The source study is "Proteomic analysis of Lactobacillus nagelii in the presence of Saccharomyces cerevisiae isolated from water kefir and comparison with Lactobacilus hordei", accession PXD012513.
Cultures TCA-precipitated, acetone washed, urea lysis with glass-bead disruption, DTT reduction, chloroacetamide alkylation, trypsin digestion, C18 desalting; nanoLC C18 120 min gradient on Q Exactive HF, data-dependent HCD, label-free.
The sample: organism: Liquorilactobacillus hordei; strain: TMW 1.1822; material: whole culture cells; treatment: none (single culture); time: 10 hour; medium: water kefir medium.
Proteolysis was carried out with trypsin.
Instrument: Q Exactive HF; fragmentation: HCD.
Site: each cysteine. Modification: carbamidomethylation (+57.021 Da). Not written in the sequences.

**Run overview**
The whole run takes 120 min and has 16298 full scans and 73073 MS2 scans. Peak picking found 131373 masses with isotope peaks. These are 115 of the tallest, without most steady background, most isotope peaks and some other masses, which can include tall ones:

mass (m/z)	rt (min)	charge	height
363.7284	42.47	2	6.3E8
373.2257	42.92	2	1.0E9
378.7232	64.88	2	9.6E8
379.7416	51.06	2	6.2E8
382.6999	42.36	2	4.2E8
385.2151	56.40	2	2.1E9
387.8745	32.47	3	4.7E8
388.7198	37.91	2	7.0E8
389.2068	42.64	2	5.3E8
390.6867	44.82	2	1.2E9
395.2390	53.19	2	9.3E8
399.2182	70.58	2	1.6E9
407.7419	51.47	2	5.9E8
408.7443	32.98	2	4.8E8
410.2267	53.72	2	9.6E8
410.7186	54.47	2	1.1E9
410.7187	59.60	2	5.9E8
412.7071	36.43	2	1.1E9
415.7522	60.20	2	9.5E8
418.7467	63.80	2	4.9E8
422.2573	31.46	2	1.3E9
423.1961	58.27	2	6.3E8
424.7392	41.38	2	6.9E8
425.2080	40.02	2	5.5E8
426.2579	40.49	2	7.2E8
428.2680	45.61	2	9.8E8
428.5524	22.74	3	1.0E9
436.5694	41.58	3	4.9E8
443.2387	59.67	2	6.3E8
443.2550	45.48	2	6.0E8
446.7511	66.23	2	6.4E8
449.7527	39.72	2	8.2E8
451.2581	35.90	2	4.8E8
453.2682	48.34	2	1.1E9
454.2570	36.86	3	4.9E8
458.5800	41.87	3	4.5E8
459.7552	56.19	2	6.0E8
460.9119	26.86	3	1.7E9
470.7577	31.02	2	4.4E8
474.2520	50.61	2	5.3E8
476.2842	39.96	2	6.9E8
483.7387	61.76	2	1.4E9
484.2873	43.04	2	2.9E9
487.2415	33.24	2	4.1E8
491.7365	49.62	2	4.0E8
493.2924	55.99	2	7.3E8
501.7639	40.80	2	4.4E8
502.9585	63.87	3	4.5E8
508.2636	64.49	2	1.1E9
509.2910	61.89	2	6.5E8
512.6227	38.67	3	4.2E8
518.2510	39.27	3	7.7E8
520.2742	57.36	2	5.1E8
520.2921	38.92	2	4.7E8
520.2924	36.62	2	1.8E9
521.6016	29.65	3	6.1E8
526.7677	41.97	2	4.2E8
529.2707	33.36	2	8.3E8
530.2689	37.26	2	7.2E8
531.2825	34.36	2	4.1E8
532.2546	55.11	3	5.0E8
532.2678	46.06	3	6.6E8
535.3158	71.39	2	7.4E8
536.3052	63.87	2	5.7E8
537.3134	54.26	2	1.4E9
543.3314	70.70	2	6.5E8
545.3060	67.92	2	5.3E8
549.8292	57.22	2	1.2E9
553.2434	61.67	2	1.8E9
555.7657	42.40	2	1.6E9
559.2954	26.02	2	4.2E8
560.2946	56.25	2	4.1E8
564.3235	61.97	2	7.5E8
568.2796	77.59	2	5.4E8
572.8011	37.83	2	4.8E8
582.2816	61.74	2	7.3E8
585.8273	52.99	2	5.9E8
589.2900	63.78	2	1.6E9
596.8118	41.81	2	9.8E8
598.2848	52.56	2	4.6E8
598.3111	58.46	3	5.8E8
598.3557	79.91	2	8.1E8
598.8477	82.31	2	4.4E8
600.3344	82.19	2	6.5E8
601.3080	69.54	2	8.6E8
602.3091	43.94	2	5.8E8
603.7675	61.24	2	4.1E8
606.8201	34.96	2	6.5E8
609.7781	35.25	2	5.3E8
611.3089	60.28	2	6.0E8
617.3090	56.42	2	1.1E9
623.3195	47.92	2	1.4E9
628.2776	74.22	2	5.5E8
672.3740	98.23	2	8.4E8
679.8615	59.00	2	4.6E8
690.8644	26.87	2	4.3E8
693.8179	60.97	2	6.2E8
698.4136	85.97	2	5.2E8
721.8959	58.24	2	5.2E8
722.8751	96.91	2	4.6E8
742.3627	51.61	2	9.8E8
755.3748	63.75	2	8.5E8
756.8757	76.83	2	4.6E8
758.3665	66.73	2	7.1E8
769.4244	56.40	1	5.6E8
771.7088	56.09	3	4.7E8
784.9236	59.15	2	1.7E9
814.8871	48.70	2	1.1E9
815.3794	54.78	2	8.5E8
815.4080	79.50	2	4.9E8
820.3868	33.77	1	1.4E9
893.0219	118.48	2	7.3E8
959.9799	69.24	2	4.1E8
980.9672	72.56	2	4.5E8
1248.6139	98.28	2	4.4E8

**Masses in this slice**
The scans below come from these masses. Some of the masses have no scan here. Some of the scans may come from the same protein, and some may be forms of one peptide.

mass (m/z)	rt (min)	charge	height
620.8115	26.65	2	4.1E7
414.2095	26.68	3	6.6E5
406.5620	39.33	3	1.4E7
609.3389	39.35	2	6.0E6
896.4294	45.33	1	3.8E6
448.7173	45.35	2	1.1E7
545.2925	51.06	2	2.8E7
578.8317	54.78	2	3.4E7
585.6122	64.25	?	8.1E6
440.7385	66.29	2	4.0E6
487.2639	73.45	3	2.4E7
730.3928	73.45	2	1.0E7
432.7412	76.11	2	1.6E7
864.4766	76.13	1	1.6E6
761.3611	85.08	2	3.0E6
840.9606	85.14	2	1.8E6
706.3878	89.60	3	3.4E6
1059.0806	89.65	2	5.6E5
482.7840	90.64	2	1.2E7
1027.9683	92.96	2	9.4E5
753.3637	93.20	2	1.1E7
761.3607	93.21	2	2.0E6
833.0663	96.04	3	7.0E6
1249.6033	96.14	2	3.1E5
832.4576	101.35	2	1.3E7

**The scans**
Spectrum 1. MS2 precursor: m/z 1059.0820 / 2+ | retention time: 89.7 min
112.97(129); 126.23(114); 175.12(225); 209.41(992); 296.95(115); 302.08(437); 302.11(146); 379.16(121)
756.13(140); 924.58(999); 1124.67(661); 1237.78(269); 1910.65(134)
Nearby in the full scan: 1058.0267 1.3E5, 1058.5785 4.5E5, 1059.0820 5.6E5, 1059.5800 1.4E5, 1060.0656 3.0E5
Peak assignments: 175.12 = y1 +R; 924.58 = y8; 1124.67 = y10 +SI; 1237.78 = y11 +I
Candidates, best first:
  EIYNMEVISIPTNKPVLR with an M+1 precursor [weak, 60%]
  none of these [weak, 40%]

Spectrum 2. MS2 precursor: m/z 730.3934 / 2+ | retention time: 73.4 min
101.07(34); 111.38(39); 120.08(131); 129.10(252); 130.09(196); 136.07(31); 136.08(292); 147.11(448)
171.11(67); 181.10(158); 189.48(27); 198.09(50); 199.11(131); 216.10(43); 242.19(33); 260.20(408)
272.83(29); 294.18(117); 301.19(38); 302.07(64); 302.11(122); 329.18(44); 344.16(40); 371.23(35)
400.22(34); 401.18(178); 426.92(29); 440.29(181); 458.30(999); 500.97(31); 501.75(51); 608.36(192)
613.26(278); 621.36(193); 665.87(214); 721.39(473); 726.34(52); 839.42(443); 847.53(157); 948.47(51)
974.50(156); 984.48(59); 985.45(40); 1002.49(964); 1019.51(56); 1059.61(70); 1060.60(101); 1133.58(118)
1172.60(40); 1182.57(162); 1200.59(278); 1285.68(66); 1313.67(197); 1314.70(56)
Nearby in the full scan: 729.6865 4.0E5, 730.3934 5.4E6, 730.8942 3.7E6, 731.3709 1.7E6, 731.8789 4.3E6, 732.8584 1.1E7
Peak assignments: 147.11 = y1 +K; 260.20 = y2 +L; 458.30 = y4 +PT; 621.36 = y5 +Y; 847.53 = y7 +LL; 1059.61 = y9 +PD; 608.36 = y10^2+ +R; 665.87 = y11^2+ +D; 401.18 = b3 +EDR; 613.26 = b5 +PD; 726.34 = b6 +L; 839.42 = b7 +L; 1002.49 = b8 +Y; 501.75 = b8^2+; 1200.59 = b10 +PT; 1313.67 = b11 +L; 129.10 = y1-H2O; 130.09 = y1-NH3; 242.19 = y2-H2O; 440.29 = y4-H2O; 984.48 = b8-H2O; 985.45 = b8-NH3; 1182.57 = b10-H2O; 974.50 = a8; 1172.60 = a10; 1285.68 = a11; 721.39 = precursor-H2O^2+; 171.11 = internal PT-CO; 181.10 = internal PT-H2O; 199.11 = internal PT; 136.08 = imm Y
Candidates, best first:
  EDRPDLLYPTLK [very strong, 99%]

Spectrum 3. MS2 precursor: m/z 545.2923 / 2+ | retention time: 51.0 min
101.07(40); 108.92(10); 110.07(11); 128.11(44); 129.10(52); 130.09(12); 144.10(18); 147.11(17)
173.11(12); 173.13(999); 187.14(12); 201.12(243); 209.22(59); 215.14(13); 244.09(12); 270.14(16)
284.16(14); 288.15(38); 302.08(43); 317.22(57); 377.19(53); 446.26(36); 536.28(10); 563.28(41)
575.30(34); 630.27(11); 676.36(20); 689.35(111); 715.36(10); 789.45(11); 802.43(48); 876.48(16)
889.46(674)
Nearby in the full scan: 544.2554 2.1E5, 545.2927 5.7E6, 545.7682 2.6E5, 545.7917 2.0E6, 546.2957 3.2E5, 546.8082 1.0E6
Peak assignments: 147.11 = y1 +K; 317.22 = y3 +GI; 446.26 = y4 +E; 575.30 = y5 +E; 689.35 = y6 +N; 802.43 = y7 +L; 889.46 = y8 +S; 201.12 = b2 +TV; 288.15 = b3 +S; 129.10 = y1-H2O; 130.09 = y1-NH3; 270.14 = b3-H2O; 173.13 = a2; 536.28 = precursor-H2O^2+; 244.09 = internal NE
Candidates, best first:
  TVSLNEEGIK [very strong, 99%]
Apparently also in the isolation window: ITSLIGASGSGK [z=2] - 215.14 = b2; 563.28 = y7; 676.36 = y8; 789.45 = y9; 876.48 = y10

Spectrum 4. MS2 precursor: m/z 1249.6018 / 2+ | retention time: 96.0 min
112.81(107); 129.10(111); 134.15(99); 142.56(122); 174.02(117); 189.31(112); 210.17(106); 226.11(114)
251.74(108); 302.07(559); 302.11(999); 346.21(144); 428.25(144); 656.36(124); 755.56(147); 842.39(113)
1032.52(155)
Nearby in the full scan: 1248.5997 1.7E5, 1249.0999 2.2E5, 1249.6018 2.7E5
Peak assignments: 346.21 = y3 +QAK; 1032.52 = y9; 428.25 = b4; 656.36 = b6 +VE; 129.10 = y1-H2O
Candidates, best first:
  IADKVEAYADDMAALSDEELQAK with an M+2 precursor [weak, 60%]
  none of these [weak, 40%]

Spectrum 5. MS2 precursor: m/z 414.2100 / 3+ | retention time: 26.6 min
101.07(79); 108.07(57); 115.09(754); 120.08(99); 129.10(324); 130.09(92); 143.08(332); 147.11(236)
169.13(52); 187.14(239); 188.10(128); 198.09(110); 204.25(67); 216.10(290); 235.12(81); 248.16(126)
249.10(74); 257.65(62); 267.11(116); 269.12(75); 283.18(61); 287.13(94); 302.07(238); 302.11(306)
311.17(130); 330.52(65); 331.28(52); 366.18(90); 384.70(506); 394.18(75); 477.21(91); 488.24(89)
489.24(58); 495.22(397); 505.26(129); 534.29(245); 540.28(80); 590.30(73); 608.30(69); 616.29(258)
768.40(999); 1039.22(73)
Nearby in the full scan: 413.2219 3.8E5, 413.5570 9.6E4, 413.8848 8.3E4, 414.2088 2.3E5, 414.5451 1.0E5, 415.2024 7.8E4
Peak assignments: 147.11 = y1 +K; 248.16 = y2 +T; 505.26 = y4 +QE; 267.11 = b2 +EH; 366.18 = b3 +V; 495.22 = b4 +E; 608.30 = b5 +I; 129.10 = y1-H2O; 130.09 = y1-NH3; 616.29 = y5-NH3; 249.10 = b2-H2O; 477.21 = b4-H2O; 101.07 = imm Q
Candidates, best first:
  EHVEIQQETK [very strong, 99%]

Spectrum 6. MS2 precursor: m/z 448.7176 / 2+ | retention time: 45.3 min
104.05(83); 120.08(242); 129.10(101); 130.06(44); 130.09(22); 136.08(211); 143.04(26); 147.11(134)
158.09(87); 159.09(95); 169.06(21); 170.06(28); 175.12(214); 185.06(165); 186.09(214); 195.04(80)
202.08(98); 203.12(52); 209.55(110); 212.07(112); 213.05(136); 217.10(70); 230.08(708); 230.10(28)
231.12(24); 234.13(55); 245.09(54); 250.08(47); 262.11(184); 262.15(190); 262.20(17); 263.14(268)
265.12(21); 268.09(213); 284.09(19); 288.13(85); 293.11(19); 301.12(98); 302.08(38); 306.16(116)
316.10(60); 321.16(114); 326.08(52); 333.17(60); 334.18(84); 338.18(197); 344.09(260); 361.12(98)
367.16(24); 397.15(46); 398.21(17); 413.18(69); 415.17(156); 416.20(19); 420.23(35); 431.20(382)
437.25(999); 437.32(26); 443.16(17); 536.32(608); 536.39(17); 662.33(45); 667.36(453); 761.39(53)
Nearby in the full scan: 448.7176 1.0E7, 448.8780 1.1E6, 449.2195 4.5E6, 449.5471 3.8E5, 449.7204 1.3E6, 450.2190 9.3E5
Peak assignments: 175.12 = y1 +R; 338.18 = y2 +Y; 437.25 = y3 +V; 536.32 = y4 +V; 667.36 = y5 +M; 230.08 = b2 +DN; 361.12 = b3 +M; 158.09 = y1-NH3; 321.16 = y2-NH3; 420.23 = y3-NH3; 212.07 = b2-H2O; 213.05 = b2-NH3; 344.09 = b3-NH3; 443.16 = b4-NH3; 202.08 = a2; 203.12 = internal MV-CO; 231.12 = internal MV; 104.05 = imm M; 136.08 = imm Y
Candidates, best first:
  DNMVVYR [very strong, 99%]

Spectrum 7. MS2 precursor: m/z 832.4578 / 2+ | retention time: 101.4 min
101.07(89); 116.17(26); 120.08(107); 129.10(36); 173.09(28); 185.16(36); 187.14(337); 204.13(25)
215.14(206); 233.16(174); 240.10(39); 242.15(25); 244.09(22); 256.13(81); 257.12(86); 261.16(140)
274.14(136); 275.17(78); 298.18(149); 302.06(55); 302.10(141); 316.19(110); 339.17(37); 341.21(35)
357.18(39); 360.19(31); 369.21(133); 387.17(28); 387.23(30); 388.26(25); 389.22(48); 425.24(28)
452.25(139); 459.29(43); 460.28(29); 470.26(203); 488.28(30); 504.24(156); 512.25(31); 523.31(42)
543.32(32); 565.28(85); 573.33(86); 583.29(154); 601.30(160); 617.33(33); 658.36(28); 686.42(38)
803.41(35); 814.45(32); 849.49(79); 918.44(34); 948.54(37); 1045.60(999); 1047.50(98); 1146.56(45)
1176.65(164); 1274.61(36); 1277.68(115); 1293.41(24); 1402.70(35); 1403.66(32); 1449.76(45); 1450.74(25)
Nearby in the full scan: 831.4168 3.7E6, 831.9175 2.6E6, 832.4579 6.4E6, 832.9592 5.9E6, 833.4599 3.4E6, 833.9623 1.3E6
Peak assignments: 204.13 = y2 +GK; 275.17 = y3 +A; 388.26 = y4 +L; 459.29 = y5 +A; 573.33 = y6 +N; 686.42 = y7 +L; 849.49 = y8 +Y; 425.24 = y8^2+; 948.54 = y9 +V; 1045.60 = y10 +P; 523.31 = y10^2+; 1176.65 = y11 +M; 1277.68 = y12 +T; 1449.76 = y14 +TA; 215.14 = b2 +TL; 316.19 = b3 +T; 387.23 = b4 +A; 488.28 = b5 +T; 129.10 = y1-H2O; 298.18 = b3-H2O; 369.21 = b4-H2O; 470.26 = b5-H2O; 601.30 = b6-H2O; 187.14 = a2; 173.09 = internal TA; 242.15 = internal LAG; 256.13 = internal TAT-H2O; 274.14 = internal TAT; 360.19 = internal PVY
Candidates, best first:
  TLTATMPVYLNALAGK [very strong, 99%]

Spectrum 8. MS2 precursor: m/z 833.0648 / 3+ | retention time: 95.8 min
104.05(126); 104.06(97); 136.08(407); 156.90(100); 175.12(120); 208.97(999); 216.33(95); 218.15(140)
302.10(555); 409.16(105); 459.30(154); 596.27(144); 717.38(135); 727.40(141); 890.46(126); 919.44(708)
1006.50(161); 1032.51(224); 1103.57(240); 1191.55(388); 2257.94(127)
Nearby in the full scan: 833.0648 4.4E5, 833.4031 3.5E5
Peak assignments: 218.15 = y2 +AK; 459.30 = y4 +LQ; 717.38 = y6 +EE; 919.44 = y8 +SD; 1032.51 = y9 +L; 1103.57 = y10 +A; 727.40 = b7; 890.46 = b8 +Y; 1191.55 = b11 +ADD; 596.27 = b11^2+; 302.10 = internal ADD; 104.05 = imm M; 136.08 = imm Y
Candidates, best first:
  IADKVEAYADDMAALSDEELQAK with an M+1 precursor [strong, 90%]

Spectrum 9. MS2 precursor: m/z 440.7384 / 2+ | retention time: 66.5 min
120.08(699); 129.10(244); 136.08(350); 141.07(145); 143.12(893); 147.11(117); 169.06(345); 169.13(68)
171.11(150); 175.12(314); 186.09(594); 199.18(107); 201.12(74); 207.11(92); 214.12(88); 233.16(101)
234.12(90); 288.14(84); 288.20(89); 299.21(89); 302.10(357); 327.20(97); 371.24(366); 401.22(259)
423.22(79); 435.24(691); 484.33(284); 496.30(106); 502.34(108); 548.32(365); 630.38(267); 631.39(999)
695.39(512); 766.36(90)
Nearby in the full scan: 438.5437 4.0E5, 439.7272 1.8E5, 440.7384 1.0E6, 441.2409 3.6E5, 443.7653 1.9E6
Peak assignments: 175.12 = y1 +R; 288.20 = y2 +L; 435.24 = y3 +M[+15.9949]; 548.32 = y4 +I; 695.39 = y5 +F; 186.09 = b2 +AN; 371.24 = y3-CH4SO; 484.33 = y4-CH4SO; 631.39 = y5-CH4SO; 169.06 = b2-NH3; 120.08 = imm F
Candidates, best first:
  ANFIM[+15.9949]LR [very strong, 99%]

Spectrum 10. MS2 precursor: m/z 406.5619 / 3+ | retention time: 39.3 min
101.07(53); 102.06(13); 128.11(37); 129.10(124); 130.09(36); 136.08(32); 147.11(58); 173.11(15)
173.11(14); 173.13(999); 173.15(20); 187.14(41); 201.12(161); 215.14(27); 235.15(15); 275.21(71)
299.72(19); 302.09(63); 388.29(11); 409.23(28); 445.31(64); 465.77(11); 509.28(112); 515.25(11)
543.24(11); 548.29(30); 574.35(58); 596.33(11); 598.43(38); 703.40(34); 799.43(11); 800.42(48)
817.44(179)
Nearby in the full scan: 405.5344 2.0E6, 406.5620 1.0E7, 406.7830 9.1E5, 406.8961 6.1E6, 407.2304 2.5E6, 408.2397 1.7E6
Relative to scan 3, the neutral mass is about 128.09 Da heavier. The peaks in common include scan 3's b2 and y1. Shifted by that mass: scan 3's y3 to 445.31 (y4 here), y4 to 574.35 (y5 here), y5 to 703.40 (y6 here), y6 to 817.44 (y7 here).
Peak assignments: 147.11 = y1 +K; 275.21 = y2 +K; 388.29 = y3 +I; 445.31 = y4 +G; 574.35 = y5 +E; 703.40 = y6 +E; 817.44 = y7 +N; 409.23 = y7^2+; 465.77 = y8^2+ +L; 509.28 = y9^2+ +S; 201.12 = b2 +TV; 129.10 = y1-H2O; 130.09 = y1-NH3; 799.43 = y7-H2O; 800.42 = y7-NH3; 173.13 = a2; 102.06 = imm E
Candidates, best first:
  TVSLNEEGIKK [very strong, 99%]

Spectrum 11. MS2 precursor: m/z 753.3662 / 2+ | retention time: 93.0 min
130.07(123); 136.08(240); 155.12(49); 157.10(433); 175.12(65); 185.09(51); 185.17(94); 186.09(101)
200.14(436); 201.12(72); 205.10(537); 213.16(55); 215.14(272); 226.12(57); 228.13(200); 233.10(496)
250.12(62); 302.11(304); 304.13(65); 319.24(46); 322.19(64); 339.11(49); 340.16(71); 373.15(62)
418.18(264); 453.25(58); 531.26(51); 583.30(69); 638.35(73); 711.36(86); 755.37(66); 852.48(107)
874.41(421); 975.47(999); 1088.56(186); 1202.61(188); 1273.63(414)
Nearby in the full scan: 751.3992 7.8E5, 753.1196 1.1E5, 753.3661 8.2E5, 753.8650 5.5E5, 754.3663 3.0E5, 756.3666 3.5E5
Peak assignments: 175.12 = y1 +R; 322.19 = y2 +F; 583.30 = y4 +NF; 711.36 = y5 +Q; 874.41 = y6 +Y; 975.47 = y7 +T; 1088.56 = y8 +I; 1202.61 = y9 +N; 1273.63 = y10 +A; 233.10 = b2 +TM; 304.13 = b3 +A; 418.18 = b4 +N; 531.26 = b5 +I; 205.10 = a2; 186.09 = internal AN; 200.14 = internal NI-CO; 215.14 = internal IT; 228.13 = internal NI; 136.08 = imm Y
Candidates, best first:
  TMANITYQNFFR [very strong, 99%]

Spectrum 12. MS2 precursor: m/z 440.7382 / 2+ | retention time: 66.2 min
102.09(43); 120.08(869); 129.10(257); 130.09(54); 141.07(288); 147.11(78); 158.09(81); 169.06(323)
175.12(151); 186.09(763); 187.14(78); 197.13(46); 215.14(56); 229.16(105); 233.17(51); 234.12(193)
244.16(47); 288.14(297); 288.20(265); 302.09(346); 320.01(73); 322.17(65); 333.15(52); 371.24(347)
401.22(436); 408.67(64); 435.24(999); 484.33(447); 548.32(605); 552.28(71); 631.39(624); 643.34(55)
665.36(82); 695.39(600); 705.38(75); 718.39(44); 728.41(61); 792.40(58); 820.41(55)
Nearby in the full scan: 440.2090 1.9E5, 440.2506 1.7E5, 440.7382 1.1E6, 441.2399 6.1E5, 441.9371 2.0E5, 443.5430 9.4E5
The same precursor as scan 9 and at about the same time. Recurring here: scan 9's b2, y1, y2, y3, y4 and y5.
Peak assignments: 175.12 = y1 +R; 288.20 = y2 +L; 435.24 = y3 +M[+15.9949]; 548.32 = y4 +I; 695.39 = y5 +F; 186.09 = b2 +AN; 333.15 = b3 +F; 371.24 = y3-CH4SO; 484.33 = y4-CH4SO; 631.39 = y5-CH4SO; 792.40 = y6-NH3; 169.06 = b2-NH3; 158.09 = a2; 120.08 = imm F
Candidates, best first:
  ANFIM[+15.9949]LR [very strong, 99%]

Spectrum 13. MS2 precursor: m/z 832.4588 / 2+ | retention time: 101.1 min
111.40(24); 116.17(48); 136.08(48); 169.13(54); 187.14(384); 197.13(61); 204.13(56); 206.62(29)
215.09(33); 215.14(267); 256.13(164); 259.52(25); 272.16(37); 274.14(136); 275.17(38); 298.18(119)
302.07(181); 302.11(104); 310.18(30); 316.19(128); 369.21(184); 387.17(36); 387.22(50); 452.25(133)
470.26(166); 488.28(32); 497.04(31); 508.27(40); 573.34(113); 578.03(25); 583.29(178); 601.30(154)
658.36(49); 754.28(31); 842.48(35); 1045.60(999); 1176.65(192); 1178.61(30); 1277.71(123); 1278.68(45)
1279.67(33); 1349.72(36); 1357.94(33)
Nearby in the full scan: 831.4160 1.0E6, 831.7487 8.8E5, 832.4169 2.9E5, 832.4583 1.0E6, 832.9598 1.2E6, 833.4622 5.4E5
The same precursor as scan 7 and at about the same time. Recurring here: scan 7's b3, b4, y2, y3, y6, y10, y11 and y12.
Peak assignments: 204.13 = y2 +GK; 275.17 = y3 +A; 573.34 = y6 +NAL; 1045.60 = y10; 1176.65 = y11 +M; 1277.71 = y12 +T; 215.14 = b2 +TL; 316.19 = b3 +T; 387.22 = b4 +A; 197.13 = b2-H2O; 298.18 = b3-H2O; 369.21 = b4-H2O; 470.26 = b5-H2O; 601.30 = b6-H2O; 187.14 = a2; 256.13 = internal TAT-H2O; 274.14 = internal TAT; 658.36 = internal PVYLNA; 136.08 = imm Y
Candidates, best first:
  TLTATMPVYLNALAGK [very strong, 99%]

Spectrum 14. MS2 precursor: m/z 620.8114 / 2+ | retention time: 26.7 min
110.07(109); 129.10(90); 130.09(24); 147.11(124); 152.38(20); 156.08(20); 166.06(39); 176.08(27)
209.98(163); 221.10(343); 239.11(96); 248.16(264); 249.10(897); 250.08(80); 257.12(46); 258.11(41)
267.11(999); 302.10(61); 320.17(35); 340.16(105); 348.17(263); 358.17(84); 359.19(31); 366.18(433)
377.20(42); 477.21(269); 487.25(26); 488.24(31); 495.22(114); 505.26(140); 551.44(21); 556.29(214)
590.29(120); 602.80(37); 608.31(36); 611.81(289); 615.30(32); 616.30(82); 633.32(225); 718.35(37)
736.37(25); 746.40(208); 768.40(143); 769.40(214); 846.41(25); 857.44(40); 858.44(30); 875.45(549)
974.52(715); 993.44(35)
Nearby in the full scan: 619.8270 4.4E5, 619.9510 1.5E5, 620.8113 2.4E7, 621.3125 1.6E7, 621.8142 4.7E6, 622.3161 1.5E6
Same neutral mass as scan 5, in a different charge state and at about the same time. Shared peaks include that scan's b2, b3, b4, b5, y1, y2 and y4.
Peak assignments: 147.11 = y1 +K; 248.16 = y2 +T; 377.20 = y3 +E; 505.26 = y4 +Q; 633.32 = y5 +Q; 746.40 = y6 +I; 875.45 = y7 +E; 974.52 = y8 +V; 556.29 = y9^2+ +H; 267.11 = b2 +EH; 366.18 = b3 +V; 495.22 = b4 +E; 608.31 = b5 +I; 736.37 = b6 +Q; 129.10 = y1-H2O; 130.09 = y1-NH3; 359.19 = y3-H2O; 488.24 = y4-NH3; 857.44 = y7-H2O; 249.10 = b2-H2O; 348.17 = b3-H2O; 477.21 = b4-H2O; 590.29 = b5-H2O; 718.35 = b6-H2O; 846.41 = b7-H2O; 239.11 = a2; 611.81 = precursor-H2O^2+; 257.12 = internal QQ; 258.11 = internal QE; 110.07 = imm H
Candidates, best first:
  EHVEIQQETK [very strong, 99%]

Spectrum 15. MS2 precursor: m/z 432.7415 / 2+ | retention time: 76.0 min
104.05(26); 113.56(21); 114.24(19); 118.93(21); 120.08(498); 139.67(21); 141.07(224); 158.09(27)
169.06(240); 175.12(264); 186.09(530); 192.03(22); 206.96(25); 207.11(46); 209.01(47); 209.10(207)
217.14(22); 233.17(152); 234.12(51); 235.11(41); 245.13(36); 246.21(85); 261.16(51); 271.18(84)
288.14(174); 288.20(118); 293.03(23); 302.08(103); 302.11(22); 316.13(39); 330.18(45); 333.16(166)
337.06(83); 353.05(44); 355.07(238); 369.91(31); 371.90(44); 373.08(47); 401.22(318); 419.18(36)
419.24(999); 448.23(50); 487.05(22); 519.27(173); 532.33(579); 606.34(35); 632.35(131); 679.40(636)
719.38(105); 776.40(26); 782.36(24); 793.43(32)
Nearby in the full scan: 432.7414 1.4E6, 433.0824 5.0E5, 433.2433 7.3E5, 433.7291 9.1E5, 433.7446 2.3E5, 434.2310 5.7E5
Relative to scan 12, the neutral mass is about 15.99 Da lighter. The peaks in common include scan 12's b2, b3, y1 and y2. Shifted by that mass: scan 12's y3 to 419.24, y4 to 532.33, y5 to 679.40.
Peak assignments: 175.12 = y1 +R; 288.20 = y2 +L; 419.24 = y3 +M; 532.33 = y4 +I; 679.40 = y5 +F; 793.43 = y6 +N; 186.09 = b2 +AN; 333.16 = b3 +F; 271.18 = y2-NH3; 169.06 = b2-NH3; 316.13 = b3-NH3; 158.09 = a2; 217.14 = internal IM-CO; 233.17 = internal FI-CO; 245.13 = internal IM; 261.16 = internal FI; 104.05 = imm M; 120.08 = imm F
Candidates, best first:
  ANFIMLR [very strong, 99%]

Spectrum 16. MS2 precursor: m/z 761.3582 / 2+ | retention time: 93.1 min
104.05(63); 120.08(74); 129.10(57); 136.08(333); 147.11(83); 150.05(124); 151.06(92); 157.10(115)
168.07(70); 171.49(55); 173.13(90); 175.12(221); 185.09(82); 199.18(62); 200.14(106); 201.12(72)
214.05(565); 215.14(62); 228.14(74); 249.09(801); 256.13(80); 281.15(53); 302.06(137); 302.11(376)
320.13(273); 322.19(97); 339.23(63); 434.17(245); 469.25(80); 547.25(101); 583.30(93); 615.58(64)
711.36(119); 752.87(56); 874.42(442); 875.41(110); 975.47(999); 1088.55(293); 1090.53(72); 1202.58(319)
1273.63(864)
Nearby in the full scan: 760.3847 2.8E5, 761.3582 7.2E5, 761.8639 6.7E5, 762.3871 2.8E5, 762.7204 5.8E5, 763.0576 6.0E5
Against scan 11, this peptide measures about 15.98 Da heavier. The peaks in common include scan 11's y2, y4, y5, y6, y7, y8, y9 and y10. Shifted by that mass: scan 11's b3 to 320.13, b4 to 434.17, b5 to 547.25.
Peak assignments: 175.12 = y1 +R; 322.19 = y2 +F; 469.25 = y3 +F; 583.30 = y4 +N; 711.36 = y5 +Q; 874.42 = y6 +Y; 975.47 = y7 +T; 1088.55 = y8 +I; 1202.58 = y9 +N; 1273.63 = y10 +A; 249.09 = b2 +TM[+15.9949]; 320.13 = b3 +A; 434.17 = b4 +N; 547.25 = b5 +I; 185.09 = b2-CH4SO; 256.13 = b3-CH4SO; 200.14 = internal NI-CO; 215.14 = internal IT; 228.14 = internal NI; 104.05 = imm M; 120.08 = imm F; 136.08 = imm Y
Candidates, best first:
  TM[+15.9949]ANITYQNFFR [very strong, 99%]

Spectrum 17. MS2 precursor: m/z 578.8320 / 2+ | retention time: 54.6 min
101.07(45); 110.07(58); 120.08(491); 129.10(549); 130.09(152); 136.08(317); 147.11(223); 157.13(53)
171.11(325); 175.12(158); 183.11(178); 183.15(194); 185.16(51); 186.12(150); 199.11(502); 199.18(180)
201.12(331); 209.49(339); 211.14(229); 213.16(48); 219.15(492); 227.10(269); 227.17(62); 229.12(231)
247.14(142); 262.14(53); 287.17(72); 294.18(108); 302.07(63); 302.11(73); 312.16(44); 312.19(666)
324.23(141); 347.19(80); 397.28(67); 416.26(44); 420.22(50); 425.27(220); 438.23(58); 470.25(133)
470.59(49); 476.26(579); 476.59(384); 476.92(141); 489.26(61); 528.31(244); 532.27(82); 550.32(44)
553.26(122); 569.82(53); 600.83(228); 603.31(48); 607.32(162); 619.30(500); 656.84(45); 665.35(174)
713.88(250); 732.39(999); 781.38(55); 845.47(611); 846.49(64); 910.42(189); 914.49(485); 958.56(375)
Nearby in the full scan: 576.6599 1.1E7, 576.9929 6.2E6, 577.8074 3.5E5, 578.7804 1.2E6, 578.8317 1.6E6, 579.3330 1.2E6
Peak assignments: 147.11 = y1 +K; 347.19 = y3 +AE; 532.27 = y5 +GQ; 619.30 = y6 +S; 732.39 = y7 +I; 845.47 = y8 +I; 958.56 = y9 +L; 528.31 = y10^2+ +P; 199.11 = b2 +TP; 312.19 = b3 +L; 425.27 = b4 +I; 129.10 = y1-H2O; 130.09 = y1-NH3; 294.18 = b3-H2O; 171.11 = a2; 397.28 = a4; 569.82 = precursor-H2O^2+; 324.23 = internal PLI; 101.07 = imm Q
Candidates, best first:
  TPLIISGQAEK [very strong, 99%]

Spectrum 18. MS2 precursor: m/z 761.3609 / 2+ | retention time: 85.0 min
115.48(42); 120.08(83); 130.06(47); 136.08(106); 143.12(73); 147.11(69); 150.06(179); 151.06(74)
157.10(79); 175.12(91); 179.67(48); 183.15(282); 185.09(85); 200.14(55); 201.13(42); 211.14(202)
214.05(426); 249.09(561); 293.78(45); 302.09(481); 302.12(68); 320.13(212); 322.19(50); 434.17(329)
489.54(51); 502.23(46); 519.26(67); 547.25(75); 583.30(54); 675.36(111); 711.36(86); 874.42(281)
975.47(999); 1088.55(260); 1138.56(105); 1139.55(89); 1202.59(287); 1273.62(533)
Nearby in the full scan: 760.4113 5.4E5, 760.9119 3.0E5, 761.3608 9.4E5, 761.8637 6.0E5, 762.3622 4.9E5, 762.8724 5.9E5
Same precursor as scan 16, but 8 min earlier. Recurring here: that scan's y2, y4, y5, y6, y7, y8, y9 and y10.
Peak assignments: 175.12 = y1 +R; 322.19 = y2 +F; 583.30 = y4 +NF; 711.36 = y5 +Q; 874.42 = y6 +Y; 975.47 = y7 +T; 1088.55 = y8 +I; 1202.59 = y9 +N; 1273.62 = y10 +A; 249.09 = b2 +TM[+15.9949]; 320.13 = b3 +A; 434.17 = b4 +N; 547.25 = b5 +I; 185.09 = b2-CH4SO; 302.12 = b3-H2O; 519.26 = a5; 120.08 = imm F; 136.08 = imm Y
Candidates, best first:
  TM[+15.9949]ANITYQNFFR [very strong, 99%]

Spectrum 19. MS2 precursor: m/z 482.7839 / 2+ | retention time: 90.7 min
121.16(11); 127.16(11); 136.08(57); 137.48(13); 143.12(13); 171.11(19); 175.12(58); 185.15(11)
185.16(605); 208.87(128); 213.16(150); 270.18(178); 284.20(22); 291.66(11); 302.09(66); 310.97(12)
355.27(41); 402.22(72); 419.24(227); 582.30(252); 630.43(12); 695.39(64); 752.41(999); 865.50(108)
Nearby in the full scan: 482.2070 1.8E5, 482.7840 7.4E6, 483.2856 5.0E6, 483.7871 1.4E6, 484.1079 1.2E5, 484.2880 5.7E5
Peak assignments: 175.12 = y1 +R; 419.24 = y3 +PF; 582.30 = y4 +Y; 291.66 = y4^2+; 695.39 = y5 +L; 752.41 = y6 +G; 865.50 = y7 +L; 213.16 = b2 +VL; 270.18 = b3 +G; 402.22 = y3-NH3; 185.16 = a2; 143.12 = internal LG-CO; 171.11 = internal LG; 284.20 = internal LGL; 136.08 = imm Y
Candidates, best first:
  VLGLYPFR [very strong, 99%]

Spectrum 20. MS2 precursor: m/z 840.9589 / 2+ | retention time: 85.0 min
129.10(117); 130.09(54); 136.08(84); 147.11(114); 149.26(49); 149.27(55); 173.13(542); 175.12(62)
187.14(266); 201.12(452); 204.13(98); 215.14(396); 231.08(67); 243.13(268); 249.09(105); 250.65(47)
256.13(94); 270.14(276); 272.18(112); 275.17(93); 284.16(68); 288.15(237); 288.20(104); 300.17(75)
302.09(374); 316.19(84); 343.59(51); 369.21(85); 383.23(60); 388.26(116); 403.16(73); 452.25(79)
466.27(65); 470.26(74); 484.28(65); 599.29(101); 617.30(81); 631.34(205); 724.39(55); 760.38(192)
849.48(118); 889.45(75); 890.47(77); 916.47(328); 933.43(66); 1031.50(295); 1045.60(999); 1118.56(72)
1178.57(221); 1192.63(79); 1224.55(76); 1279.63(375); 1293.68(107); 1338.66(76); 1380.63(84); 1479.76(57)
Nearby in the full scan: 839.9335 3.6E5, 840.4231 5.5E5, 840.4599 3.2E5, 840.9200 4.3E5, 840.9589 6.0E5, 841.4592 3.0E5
Peak assignments: 147.11 = y1 +K; 204.13 = y2 +G; 275.17 = y3 +A; 388.26 = y4 +L; 849.48 = y8; 1045.60 = y10 +PV; 1192.63 = y11 +M[+15.9949]; 1293.68 = y12 +T; 215.14 = b2 +TL; 316.19 = b3 +T; 129.10 = y1-H2O; 130.09 = y1-NH3; 466.27 = y9-NH3^2+; 724.39 = y14-H2O^2+; 369.21 = b4-H2O; 470.26 = b5-H2O; 617.30 = b6-H2O; 187.14 = a2; 136.08 = imm Y
Candidates, best first:
  TLTATM[+15.9949]PVYLNALAGK with an M+1 precursor [very strong, 99%]

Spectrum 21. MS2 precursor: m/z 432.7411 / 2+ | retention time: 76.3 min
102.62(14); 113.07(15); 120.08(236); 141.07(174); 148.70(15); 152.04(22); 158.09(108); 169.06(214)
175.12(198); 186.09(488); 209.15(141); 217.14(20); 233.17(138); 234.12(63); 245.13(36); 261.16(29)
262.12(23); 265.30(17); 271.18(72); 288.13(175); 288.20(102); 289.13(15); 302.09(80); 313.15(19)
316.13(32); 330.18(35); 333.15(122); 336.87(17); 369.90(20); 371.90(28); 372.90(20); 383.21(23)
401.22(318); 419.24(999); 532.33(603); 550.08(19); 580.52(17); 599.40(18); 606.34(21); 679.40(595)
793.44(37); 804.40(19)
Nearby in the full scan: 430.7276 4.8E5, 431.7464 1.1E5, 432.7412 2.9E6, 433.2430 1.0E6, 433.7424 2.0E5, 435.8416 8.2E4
The same precursor as scan 15 and at about the same time. Recurring here: scan 15's b2, b3, y1, y2, y3, y4, y5 and y6.
Peak assignments: 175.12 = y1 +R; 288.20 = y2 +L; 419.24 = y3 +M; 532.33 = y4 +I; 679.40 = y5 +F; 793.44 = y6 +N; 186.09 = b2 +AN; 333.15 = b3 +F; 271.18 = y2-NH3; 169.06 = b2-NH3; 316.13 = b3-NH3; 158.09 = a2; 217.14 = internal IM-CO; 233.17 = internal FI-CO; 234.12 = internal NF-CO; 245.13 = internal IM; 261.16 = internal FI; 262.12 = internal NF; 120.08 = imm F
Candidates, best first:
  ANFIMLR [very strong, 99%]

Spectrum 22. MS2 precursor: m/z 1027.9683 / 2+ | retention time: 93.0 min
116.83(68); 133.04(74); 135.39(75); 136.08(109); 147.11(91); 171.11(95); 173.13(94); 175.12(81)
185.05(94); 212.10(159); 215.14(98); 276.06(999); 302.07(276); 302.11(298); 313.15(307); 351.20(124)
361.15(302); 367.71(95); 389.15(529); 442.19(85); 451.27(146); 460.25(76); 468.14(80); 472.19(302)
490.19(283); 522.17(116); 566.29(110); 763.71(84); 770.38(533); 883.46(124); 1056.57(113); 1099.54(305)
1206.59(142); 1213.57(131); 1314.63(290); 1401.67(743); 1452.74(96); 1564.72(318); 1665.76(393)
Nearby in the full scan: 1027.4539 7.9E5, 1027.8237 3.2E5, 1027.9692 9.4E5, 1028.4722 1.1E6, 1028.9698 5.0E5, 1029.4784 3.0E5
Peak assignments: 175.12 = y1 +R; 451.27 = y3 +YL; 566.29 = y4 +D; 770.38 = y6 +GF; 883.46 = y7 +L; 1099.54 = y9 +SE; 1213.57 = y10 +N; 1314.63 = y11 +T; 1401.67 = y12 +S; 1564.72 = y13 +Y; 1665.76 = y14 +T; 276.06 = b2 +CD; 389.15 = b3 +I; 490.19 = b4 +T; 472.19 = b4-H2O; 133.04 = a1; 361.15 = a3; 171.11 = internal LG; 215.14 = internal IT; 136.08 = imm Y
Candidates, best first:
  CDITYSTNSELGFDYLR with an M+1 precursor [very strong, 99%]

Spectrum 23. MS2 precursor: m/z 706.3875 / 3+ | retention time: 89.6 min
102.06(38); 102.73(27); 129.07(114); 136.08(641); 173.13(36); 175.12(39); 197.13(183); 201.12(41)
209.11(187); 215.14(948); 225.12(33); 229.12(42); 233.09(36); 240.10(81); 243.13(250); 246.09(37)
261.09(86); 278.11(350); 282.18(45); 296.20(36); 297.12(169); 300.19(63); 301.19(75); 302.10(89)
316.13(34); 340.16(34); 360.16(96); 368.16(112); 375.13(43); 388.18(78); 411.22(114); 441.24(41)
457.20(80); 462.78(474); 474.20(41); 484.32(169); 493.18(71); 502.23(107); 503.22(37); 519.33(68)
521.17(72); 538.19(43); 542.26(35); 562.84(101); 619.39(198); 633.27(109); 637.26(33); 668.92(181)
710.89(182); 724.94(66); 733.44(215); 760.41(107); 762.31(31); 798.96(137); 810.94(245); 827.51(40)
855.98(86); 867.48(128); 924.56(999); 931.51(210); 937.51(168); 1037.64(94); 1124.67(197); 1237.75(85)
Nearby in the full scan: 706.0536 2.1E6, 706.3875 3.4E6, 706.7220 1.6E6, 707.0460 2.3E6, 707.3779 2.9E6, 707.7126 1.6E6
Peak assignments: 175.12 = y1 +R; 484.32 = y4 +PVL; 827.51 = y7 +TNK; 924.56 = y8 +P; 462.78 = y8^2+; 1037.64 = y9 +I; 519.33 = y9^2+; 1124.67 = y10 +S; 562.84 = y10^2+; 1237.75 = y11 +I; 619.39 = y11^2+; 668.92 = y12^2+ +V; 733.44 = y13^2+ +E; 798.96 = y14^2+ +M; 855.98 = y15^2+ +N; 937.51 = y16^2+ +Y; 243.13 = b2 +EI; 225.12 = b2-H2O; 388.18 = b3-H2O; 502.23 = b4-H2O; 633.27 = b5-H2O; 762.31 = b6-H2O; 102.06 = a1; 215.14 = a2; 173.13 = internal IS-CO; 197.13 = internal PV; 201.12 = internal IS; 229.12 = internal EV; 246.09 = internal NM; 261.09 = internal ME; 278.11 = internal YN; 282.18 = internal VIS-H2O; 300.19 = internal VIS; 360.16 = internal MEV; 375.13 = internal NME; 441.24 = internal PTNK; 474.20 = internal NMEV; 538.19 = internal YNME; 136.08 = imm Y
Candidates, best first:
  EIYNMEVISIPTNKPVLR with an M+1 precursor [very strong, 99%]

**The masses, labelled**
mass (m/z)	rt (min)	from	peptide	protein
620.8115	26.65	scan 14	EHVEIQQETK	secA
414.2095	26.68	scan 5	EHVEIQQETK	secA
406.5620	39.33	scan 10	TVSLNEEGIKK	secA
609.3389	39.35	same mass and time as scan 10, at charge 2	TVSLNEEGIKK	secA
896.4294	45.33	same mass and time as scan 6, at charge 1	DNMVVYR	secA
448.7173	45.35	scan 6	DNMVVYR	secA
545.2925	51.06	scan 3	TVSLNEEGIK	secA
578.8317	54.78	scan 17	TPLIISGQAEK	secA
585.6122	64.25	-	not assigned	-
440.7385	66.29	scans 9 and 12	ANFIM[+15.9949]LR	secA
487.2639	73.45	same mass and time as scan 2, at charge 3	EDRPDLLYPTLK	secA
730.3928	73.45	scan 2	EDRPDLLYPTLK	secA
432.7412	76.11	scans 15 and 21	ANFIMLR	secA
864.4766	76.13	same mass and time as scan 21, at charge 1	ANFIMLR	secA
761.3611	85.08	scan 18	TM[+15.9949]ANITYQNFFR	secA
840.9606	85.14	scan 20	TLTATM[+15.9949]PVYLNALAGK with an M+1 precursor	secA
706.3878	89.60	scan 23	EIYNMEVISIPTNKPVLR with an M+1 precursor	secA
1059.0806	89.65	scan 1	EIYNMEVISIPTNKPVLR with an M+1 precursor (uncertain)	secA, if the peptide is right
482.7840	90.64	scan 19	VLGLYPFR	secA
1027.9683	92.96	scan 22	CDITYSTNSELGFDYLR with an M+1 precursor	secA
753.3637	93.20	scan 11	TMANITYQNFFR	secA
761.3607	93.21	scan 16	TM[+15.9949]ANITYQNFFR	secA
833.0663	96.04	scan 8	IADKVEAYADDMAALSDEELQAK with an M+1 precursor	secA
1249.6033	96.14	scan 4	IADKVEAYADDMAALSDEELQAK with an M+2 precursor (uncertain)	secA, if the peptide is right
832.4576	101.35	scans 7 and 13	TLTATMPVYLNALAGK	secA

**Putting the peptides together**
- Scans 2, 3, 5, 6, 7, 8, 9, 10, 11, 12, 13, 14, 15, 16, 17, 18, 19, 20, 21, 22 and 23: 13 peptides of Protein translocase subunit SecA (secA, A0A3Q8C8Y9, Liquorilactobacillus hordei). These scans cover residues 22-44, 76-83, 107-122, 170-193, 219-229, 258-268, 296-302, 341-362 and 383-412 of its 787 residues. Scans 1 and 4 may belong here too.